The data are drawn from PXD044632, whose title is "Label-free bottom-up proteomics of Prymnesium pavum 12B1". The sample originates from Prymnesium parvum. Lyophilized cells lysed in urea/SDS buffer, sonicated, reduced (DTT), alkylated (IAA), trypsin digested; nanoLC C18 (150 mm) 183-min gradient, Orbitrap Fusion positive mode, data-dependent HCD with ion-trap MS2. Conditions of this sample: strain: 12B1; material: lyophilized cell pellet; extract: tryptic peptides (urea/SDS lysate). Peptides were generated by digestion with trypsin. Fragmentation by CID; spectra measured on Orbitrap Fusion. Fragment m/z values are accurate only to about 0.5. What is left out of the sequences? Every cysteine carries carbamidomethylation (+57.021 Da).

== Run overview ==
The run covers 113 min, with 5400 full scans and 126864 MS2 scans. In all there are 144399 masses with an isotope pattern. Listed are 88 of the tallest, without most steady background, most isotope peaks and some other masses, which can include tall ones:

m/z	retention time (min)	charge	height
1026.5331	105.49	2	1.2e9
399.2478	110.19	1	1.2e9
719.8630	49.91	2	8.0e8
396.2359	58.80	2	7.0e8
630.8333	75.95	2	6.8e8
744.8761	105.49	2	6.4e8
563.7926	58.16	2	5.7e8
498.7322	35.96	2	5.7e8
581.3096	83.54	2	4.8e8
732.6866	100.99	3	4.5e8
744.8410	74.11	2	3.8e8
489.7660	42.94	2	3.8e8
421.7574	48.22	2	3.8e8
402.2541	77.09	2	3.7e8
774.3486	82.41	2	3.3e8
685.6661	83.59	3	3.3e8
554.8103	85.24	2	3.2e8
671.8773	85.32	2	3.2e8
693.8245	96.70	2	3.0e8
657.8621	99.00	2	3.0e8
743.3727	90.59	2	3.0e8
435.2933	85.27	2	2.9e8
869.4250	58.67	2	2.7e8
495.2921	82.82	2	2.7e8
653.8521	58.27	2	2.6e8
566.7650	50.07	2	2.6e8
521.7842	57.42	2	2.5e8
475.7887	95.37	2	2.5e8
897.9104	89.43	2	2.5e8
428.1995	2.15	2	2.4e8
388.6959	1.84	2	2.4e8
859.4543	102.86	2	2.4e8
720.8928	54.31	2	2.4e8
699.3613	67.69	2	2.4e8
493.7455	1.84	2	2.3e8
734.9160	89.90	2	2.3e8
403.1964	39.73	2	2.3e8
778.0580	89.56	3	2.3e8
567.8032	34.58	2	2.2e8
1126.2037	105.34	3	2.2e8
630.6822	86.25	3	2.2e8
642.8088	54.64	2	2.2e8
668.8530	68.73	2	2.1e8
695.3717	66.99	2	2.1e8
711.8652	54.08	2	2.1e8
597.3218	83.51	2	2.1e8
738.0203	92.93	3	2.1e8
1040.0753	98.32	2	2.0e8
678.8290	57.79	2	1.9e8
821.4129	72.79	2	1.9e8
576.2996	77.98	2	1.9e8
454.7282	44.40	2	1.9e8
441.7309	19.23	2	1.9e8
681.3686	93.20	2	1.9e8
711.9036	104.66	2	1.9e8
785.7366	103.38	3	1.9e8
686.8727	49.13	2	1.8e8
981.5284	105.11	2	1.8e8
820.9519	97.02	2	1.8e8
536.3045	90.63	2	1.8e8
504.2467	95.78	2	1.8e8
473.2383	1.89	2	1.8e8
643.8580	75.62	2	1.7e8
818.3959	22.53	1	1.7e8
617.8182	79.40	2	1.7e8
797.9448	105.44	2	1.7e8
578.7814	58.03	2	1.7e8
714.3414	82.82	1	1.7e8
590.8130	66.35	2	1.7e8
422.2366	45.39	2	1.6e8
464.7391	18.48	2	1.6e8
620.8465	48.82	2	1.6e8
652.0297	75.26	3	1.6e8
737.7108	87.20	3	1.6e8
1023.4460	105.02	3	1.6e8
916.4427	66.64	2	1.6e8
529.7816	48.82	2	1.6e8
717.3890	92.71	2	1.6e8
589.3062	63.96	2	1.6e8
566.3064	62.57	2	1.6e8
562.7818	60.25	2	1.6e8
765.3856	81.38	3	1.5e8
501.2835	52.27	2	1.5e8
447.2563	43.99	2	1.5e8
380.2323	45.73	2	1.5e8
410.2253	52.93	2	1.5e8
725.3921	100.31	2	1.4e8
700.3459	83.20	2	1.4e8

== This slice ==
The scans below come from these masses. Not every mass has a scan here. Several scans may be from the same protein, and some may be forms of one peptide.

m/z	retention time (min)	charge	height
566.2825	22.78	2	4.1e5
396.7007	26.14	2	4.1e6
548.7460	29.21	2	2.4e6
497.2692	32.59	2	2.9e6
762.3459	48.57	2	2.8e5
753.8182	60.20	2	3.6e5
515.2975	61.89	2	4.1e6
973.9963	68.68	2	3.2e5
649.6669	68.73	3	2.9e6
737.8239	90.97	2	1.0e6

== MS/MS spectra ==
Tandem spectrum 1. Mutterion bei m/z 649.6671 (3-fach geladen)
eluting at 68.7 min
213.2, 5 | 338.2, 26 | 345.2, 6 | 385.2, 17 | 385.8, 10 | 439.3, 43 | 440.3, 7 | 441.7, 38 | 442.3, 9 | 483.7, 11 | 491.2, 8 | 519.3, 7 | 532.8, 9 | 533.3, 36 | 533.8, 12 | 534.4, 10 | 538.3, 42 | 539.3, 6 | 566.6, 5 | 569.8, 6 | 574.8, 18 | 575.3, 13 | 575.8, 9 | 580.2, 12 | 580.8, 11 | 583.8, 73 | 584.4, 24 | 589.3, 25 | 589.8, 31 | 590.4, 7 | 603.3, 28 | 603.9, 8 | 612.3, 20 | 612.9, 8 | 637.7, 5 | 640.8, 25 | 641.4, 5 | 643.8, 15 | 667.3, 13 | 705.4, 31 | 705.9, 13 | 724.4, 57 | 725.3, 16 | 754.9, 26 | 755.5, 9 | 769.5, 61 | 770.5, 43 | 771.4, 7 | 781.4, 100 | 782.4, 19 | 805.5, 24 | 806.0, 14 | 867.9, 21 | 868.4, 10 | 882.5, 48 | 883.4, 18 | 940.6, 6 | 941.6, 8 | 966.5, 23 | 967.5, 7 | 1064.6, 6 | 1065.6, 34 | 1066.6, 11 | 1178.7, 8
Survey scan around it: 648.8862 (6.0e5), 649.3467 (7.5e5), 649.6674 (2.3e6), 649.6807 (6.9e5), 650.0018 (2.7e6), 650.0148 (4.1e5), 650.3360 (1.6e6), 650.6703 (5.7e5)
What each peak is:
213.2,b2
338.2,y2
439.3,y3
440.3,y3 isotope
441.7,y8++
483.7,b9++
491.2,y9++
533.3,b10++
538.3,y4
539.3,y4 isotope
574.8,b11-H2O++
583.8,b11++
603.3,b6 or b12-H2O++
612.3,b12++
640.8,b13++
643.8,p-H2O+++
667.3,y5
705.4,b14++
724.4,y6
725.3,y6 isotope
754.9,b15++
781.4,y7
782.4,y7 isotope
805.5,b16++
867.9,y16++
882.5,y8
883.4,y8 isotope
966.5,b9
967.5,b9 isotope
1065.6,b10
1066.6,b10 isotope
Likeliest peptide: VLVGHPAYEVTGGEVTYR [99%]

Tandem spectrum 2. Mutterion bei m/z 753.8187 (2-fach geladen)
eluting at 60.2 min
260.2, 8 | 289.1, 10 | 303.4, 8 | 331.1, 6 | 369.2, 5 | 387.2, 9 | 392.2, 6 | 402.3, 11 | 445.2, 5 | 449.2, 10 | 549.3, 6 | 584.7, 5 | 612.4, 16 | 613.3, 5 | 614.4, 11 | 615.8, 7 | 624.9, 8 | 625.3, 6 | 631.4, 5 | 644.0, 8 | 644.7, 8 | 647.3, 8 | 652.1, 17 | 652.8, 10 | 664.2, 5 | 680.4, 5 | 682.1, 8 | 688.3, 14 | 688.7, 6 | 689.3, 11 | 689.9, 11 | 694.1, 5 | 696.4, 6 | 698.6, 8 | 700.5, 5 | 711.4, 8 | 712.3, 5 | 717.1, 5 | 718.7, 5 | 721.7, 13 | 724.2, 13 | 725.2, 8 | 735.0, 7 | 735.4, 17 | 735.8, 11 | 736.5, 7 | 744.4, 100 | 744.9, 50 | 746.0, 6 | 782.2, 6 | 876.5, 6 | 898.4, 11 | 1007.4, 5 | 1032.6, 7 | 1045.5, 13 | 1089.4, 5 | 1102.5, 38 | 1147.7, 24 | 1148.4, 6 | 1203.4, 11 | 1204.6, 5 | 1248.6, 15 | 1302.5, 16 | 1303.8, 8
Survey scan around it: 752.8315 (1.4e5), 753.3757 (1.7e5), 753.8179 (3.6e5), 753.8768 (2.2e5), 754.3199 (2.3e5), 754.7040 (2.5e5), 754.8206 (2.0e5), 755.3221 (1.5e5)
What each peak is:
289.1,y2
387.2,b4-H2O
402.3,y3
445.2,b5-NH3
549.3,y4
647.3,y5-NH3
664.2,y5
688.3,y12++
744.4,p-H2O++
898.4,y7
1045.5,y8
1102.5,y9
Likeliest peptide: MSSVGM[+15.9949]SM[+15.9949]DFINR [99%]

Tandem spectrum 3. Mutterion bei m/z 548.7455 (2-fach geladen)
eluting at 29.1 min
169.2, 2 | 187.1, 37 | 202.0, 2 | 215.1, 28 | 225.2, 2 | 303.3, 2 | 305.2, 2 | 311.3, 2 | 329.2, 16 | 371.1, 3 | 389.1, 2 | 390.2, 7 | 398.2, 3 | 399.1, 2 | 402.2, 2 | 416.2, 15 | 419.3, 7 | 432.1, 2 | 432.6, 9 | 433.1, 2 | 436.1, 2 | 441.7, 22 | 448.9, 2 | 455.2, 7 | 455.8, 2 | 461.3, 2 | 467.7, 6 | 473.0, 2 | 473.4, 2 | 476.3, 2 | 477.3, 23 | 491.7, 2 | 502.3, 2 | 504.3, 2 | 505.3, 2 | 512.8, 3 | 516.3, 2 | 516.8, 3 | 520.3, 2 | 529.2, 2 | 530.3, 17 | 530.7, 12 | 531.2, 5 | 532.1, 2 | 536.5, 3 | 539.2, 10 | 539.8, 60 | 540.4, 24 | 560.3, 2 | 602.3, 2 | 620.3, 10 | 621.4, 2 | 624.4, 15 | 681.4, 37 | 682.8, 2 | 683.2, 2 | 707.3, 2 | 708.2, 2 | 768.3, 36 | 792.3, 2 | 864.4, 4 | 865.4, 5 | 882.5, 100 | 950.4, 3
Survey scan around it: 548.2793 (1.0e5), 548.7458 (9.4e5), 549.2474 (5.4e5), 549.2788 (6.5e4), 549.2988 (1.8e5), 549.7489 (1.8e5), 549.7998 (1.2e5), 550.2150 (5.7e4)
What each peak is:
187.1,a2
215.1,b2
311.3,b3-H2O
329.2,b3
390.2,y4
398.2,b4-H2O
416.2,b4
432.6,y9-H2O++
441.7,y9++
455.2,b5-H2O
477.3,y5
539.8,p-H2O++
602.3,b6-H2O
620.3,b6
621.4,b6 isotope
624.4,y6
681.4,y7
707.3,b7
768.3,y8
864.4,y9-H2O
865.4,y9-NH3
882.5,y9
950.4,b10
Likeliest peptide: DVNSGFSGGEK [99%]

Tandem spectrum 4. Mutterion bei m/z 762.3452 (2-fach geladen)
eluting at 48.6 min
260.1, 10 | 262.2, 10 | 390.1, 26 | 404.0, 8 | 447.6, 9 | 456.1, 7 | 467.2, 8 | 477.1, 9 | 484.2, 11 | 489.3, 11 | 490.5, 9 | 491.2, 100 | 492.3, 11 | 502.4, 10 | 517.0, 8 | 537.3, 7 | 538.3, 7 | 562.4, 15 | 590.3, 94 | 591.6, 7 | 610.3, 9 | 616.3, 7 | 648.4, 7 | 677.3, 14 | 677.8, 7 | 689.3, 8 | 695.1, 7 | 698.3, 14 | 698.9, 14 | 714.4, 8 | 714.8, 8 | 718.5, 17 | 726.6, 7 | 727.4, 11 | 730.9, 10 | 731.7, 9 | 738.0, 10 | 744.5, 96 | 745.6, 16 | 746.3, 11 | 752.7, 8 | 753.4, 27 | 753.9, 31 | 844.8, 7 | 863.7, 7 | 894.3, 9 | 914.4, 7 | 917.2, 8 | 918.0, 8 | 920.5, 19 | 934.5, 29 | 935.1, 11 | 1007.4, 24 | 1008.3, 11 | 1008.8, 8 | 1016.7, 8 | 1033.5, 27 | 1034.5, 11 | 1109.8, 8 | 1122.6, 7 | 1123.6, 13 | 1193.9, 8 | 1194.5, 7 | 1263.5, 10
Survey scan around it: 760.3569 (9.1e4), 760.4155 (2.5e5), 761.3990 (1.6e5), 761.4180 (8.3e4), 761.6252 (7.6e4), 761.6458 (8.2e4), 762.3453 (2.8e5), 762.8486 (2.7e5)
What each peak is:
262.2,y2
390.1,y4
489.3,a5
491.2,y5
492.3,y5 isotope
517.0,b5
590.3,y6
677.3,y13++
689.3,y7
746.3,b7-H2O
753.4,p-H2O++
920.5,y9
934.5,b9
1007.4,y10
1008.3,y10 isotope
1033.5,b10
1034.5,b10 isotope
1122.6,y11
Likeliest peptide: LGCADSCAVVTGASR [99%]

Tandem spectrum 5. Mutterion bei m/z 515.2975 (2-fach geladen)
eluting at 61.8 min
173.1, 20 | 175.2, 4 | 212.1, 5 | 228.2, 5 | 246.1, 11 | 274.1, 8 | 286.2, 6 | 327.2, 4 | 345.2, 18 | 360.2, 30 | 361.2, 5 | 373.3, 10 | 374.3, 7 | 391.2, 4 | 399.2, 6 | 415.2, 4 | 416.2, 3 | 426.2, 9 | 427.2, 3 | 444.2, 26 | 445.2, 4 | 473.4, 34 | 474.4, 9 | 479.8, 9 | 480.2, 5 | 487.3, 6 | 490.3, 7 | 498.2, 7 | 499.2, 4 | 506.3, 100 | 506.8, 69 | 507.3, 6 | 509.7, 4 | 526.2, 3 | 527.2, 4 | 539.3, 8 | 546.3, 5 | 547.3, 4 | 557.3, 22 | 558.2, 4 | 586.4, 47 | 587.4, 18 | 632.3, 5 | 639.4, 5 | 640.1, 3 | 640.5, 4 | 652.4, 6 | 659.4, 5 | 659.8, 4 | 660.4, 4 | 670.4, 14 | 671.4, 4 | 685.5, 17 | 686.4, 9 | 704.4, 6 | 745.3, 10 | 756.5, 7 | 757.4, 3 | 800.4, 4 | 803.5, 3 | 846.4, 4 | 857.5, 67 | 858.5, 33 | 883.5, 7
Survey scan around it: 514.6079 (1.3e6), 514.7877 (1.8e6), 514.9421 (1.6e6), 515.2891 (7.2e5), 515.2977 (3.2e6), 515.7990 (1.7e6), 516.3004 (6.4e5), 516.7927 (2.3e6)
What each peak is:
173.1,b2
212.1,b3-H2O
228.2,y2-H2O
246.1,y2
327.2,b4-H2O
345.2,b4
360.2,y3
361.2,y3 isotope
426.2,b5-H2O
427.2,b5-H2O isotope
444.2,b5
445.2,b5 isotope
473.4,y4
474.4,y4 isotope
479.8,y9++
506.3,p-H2O++
539.3,b6-H2O
557.3,b6
558.2,b6 isotope
586.4,y5
587.4,y5 isotope
652.4,b7-H2O
670.4,b7
671.4,b7 isotope
685.5,y6
686.4,y6 isotope
756.5,a8
800.4,y7
857.5,y8
858.5,y8 isotope
883.5,b9
Likeliest peptide: ATGDVLLNVK [99%]

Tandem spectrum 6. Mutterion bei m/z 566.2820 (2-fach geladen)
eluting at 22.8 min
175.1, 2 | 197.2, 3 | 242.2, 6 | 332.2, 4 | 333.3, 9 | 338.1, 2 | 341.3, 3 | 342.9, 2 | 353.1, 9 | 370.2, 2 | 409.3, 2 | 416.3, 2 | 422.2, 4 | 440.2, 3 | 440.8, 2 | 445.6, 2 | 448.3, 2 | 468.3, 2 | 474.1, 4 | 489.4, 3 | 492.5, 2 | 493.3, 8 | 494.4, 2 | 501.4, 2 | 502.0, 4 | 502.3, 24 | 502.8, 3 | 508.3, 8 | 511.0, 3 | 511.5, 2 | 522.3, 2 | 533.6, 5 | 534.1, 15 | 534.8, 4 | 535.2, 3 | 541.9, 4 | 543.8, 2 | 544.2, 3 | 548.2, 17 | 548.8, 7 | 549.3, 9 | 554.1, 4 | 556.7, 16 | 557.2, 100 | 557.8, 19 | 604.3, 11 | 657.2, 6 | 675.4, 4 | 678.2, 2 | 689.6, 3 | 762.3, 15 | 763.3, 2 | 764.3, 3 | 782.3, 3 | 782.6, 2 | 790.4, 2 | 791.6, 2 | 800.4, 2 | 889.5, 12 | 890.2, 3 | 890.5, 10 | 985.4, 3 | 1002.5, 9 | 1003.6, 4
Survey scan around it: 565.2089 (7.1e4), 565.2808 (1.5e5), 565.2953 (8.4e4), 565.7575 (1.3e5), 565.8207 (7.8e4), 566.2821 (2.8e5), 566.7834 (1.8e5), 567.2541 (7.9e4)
What each peak is:
242.2,b2
333.3,y3
353.1,b3-NH3
370.2,b3
440.2,b4-NH3
489.4,y5
502.3,y10++
557.2,p-H2O++
604.3,y6
675.4,y7
762.3,y8
763.3,y8 isotope
Likeliest peptide: QLQSADGVGEK [99%]

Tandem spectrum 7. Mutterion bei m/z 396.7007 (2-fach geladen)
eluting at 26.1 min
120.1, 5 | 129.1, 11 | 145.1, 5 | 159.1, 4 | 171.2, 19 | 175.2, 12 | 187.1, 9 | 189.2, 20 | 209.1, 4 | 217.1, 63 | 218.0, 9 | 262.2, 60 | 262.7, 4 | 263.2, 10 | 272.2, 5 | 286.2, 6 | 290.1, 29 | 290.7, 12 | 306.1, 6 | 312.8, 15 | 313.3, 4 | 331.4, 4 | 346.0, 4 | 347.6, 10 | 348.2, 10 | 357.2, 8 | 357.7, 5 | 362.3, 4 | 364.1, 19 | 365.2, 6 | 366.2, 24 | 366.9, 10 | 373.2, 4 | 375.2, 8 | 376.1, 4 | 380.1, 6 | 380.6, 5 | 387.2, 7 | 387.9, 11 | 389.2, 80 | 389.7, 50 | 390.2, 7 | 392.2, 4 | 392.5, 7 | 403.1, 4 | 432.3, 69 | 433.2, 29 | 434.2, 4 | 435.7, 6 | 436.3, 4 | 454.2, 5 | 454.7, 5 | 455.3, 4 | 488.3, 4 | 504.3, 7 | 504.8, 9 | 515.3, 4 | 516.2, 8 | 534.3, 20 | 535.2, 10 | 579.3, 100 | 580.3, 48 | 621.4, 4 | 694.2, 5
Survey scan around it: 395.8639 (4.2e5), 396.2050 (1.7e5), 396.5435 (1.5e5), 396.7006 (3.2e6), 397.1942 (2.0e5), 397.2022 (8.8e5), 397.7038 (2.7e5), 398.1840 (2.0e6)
What each peak is: -
Likeliest peptide: none found

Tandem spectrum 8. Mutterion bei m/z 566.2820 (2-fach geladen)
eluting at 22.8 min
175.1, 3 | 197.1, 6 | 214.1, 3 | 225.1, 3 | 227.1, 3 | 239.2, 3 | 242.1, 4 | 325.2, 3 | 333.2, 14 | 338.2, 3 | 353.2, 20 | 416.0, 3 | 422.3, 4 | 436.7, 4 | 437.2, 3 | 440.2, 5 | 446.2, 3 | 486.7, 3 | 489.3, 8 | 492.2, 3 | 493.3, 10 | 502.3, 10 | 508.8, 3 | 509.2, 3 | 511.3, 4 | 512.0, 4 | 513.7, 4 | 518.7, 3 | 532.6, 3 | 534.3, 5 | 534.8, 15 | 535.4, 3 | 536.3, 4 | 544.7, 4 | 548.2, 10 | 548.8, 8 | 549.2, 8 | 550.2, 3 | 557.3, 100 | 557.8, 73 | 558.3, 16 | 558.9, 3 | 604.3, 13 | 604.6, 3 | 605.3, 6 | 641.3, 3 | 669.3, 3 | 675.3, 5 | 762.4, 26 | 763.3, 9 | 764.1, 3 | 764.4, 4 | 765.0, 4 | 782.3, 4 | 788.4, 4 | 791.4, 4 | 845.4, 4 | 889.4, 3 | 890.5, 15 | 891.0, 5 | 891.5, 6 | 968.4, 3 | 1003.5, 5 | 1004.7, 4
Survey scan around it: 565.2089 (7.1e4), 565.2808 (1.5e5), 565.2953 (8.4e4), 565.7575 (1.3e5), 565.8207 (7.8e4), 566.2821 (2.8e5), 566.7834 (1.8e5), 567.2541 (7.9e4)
The same precursor as scan 6 and at about the same time. The peaks in common include scan 6's b2, y3, y5, y6, y7, y8 and y10++.
What each peak is:
214.1,a2
225.1,b2-NH3
242.1,b2
333.2,y3
338.2,y7++
353.2,b3-NH3
440.2,b4-NH3
489.3,y5
493.3,y10-H2O++
502.3,y10++
511.3,b5-NH3
557.3,p-H2O++
604.3,y6
675.3,y7
762.4,y8
763.3,y8 isotope
782.3,b8-NH3
890.5,y9
968.4,b10-NH3
1003.5,y10
Likeliest peptide: QLQSADGVGEK [99%]

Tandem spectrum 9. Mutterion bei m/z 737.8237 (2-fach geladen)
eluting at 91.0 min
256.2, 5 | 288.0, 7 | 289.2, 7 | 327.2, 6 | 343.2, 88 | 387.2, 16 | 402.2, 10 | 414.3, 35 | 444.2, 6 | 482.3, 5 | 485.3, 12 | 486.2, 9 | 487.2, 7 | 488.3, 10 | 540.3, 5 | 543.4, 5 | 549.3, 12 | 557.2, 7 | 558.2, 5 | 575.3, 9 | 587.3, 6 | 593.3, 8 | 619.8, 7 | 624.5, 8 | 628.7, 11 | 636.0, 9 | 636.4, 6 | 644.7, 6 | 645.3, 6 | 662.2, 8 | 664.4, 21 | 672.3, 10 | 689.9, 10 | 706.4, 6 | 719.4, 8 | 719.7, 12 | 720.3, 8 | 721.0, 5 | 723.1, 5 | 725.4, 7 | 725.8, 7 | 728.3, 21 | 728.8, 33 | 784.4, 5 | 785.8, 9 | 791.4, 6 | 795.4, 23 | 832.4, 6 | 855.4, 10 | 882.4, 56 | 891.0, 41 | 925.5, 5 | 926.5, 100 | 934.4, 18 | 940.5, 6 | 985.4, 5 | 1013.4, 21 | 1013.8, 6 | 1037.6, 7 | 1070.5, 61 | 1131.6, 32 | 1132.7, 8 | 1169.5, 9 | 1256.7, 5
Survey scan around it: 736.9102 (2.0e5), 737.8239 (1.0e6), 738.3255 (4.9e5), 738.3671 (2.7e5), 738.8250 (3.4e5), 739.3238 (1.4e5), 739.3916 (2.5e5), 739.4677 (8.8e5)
Compared with scan 2, the neutral mass is about 31.99 Da lighter. Recurring here: scan 2's y2, y3, y4 and y5. Shifted by that mass, divided by the ion's charge: that scan's y8 to 1013.4, y9 to 1070.5, y12++ to 672.3.
What each peak is:
288.0,b3-H2O
289.2,y2
387.2,b4-H2O
402.2,y3
444.2,b5-H2O
549.3,y4
575.3,b6-H2O
593.3,b6
628.7,y11++
662.2,b7-H2O
664.4,y5
672.3,y12++
728.8,p-H2O++
795.4,y6
882.4,y7
926.5,b9
1013.4,y8
1070.5,y9
1169.5,y10
Likeliest peptide: MSSVGMSMDFINR [99%]

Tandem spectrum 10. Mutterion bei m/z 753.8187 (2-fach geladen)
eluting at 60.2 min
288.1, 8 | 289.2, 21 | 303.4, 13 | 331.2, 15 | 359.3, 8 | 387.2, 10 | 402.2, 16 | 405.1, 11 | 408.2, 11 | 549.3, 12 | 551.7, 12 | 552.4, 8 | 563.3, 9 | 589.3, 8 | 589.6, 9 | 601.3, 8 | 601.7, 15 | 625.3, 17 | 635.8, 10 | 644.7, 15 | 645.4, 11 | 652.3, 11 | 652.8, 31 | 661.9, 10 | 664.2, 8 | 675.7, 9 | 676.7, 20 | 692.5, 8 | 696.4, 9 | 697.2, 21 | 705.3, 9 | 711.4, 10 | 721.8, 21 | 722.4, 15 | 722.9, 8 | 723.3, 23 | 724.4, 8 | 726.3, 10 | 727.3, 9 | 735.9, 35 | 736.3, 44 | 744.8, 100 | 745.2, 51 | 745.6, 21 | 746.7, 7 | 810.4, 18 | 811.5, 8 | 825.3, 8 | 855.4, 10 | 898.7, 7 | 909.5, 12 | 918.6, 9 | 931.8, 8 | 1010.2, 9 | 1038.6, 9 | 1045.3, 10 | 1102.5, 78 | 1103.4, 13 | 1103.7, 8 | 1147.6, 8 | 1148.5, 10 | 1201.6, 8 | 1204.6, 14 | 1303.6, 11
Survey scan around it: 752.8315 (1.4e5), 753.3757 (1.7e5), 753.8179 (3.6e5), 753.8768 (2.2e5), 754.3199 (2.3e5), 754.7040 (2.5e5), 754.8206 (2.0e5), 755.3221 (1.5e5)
The same precursor as scan 2 and at about the same time. The peaks in common include scan 2's y2, y3, y4, y5, y8 and y9.
What each peak is:
288.1,b3-H2O
289.2,y2
387.2,b4-H2O
402.2,y3
405.1,b4
549.3,y4
551.7,y9++
601.3,y10++
644.7,y11++
664.2,y5
696.4,b7
744.8,p-H2O++
825.3,b8-H2O
1045.3,y8
1102.5,y9
1103.4,y9 isotope
1201.6,y10
Likeliest peptide: MSSVGM[+15.9949]SM[+15.9949]DFINR [99%]

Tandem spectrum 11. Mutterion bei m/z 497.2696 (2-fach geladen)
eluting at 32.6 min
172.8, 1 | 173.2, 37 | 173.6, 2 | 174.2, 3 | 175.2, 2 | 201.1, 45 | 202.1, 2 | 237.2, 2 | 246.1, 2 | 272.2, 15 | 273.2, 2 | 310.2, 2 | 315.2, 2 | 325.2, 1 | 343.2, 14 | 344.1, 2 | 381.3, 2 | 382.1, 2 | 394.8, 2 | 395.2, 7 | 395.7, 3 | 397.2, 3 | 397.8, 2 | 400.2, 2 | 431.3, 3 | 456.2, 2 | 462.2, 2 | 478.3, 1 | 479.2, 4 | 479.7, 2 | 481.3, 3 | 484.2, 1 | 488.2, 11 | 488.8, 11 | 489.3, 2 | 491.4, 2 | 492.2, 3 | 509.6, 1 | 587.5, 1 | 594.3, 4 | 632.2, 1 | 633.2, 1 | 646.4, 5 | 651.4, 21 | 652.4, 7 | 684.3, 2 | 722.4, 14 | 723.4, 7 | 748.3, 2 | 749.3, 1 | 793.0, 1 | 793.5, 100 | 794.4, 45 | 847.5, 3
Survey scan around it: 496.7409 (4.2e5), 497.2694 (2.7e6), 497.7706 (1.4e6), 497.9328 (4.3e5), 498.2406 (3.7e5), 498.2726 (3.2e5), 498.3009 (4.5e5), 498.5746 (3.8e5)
What each peak is:
173.2,a2
201.1,b2
272.2,b3
310.2,y2
343.2,b4
397.2,y8++
400.2,b5
481.3,b6-H2O
488.2,p-H2O++
594.3,y5
651.4,y6
652.4,y6 isotope
722.4,y7
723.4,y7 isotope
793.5,y8
794.4,y8 isotope
847.5,b9
Likeliest peptide: TVAAGVNAYK [99%]

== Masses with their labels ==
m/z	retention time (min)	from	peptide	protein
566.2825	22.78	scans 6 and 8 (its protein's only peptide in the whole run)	QLQSADGVGEK	Uncharacterized protein (A0AB34IYE7) (rests on one peptide)
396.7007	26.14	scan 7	no label	-
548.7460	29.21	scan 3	DVNSGFSGGEK	ABC transporter domain-containing protein (A0AB34K1U0)
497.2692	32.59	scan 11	TVAAGVNAYK	ABC transporter domain-containing protein (A0AB34K1U0)
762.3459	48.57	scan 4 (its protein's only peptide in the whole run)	LGCADSCAVVTGASR	Uncharacterized protein (A0AB34IWP3) (rests on one peptide)
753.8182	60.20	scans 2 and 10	MSSVGM[+15.9949]SM[+15.9949]DFINR	ABC transporter domain-containing protein (A0AB34K1U0)
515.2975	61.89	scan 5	ATGDVLLNVK	ABC transporter domain-containing protein (A0AB34K1U0)
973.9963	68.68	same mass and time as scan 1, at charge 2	VLVGHPAYEVTGGEVTYR	ABC transporter domain-containing protein (A0AB34K1U0)
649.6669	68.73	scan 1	VLVGHPAYEVTGGEVTYR	ABC transporter domain-containing protein (A0AB34K1U0)
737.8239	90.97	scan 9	MSSVGMSMDFINR	ABC transporter domain-containing protein (A0AB34K1U0)

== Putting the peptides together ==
- Scans 1, 2, 3, 5, 9, 10 and 11: 5 peptides of ABC transporter domain-containing protein (AB1Y20_015741, A0AB34K1U0). These scans cover residues 39-48, 89-106, 172-195 and 227-236 of its 291 residues.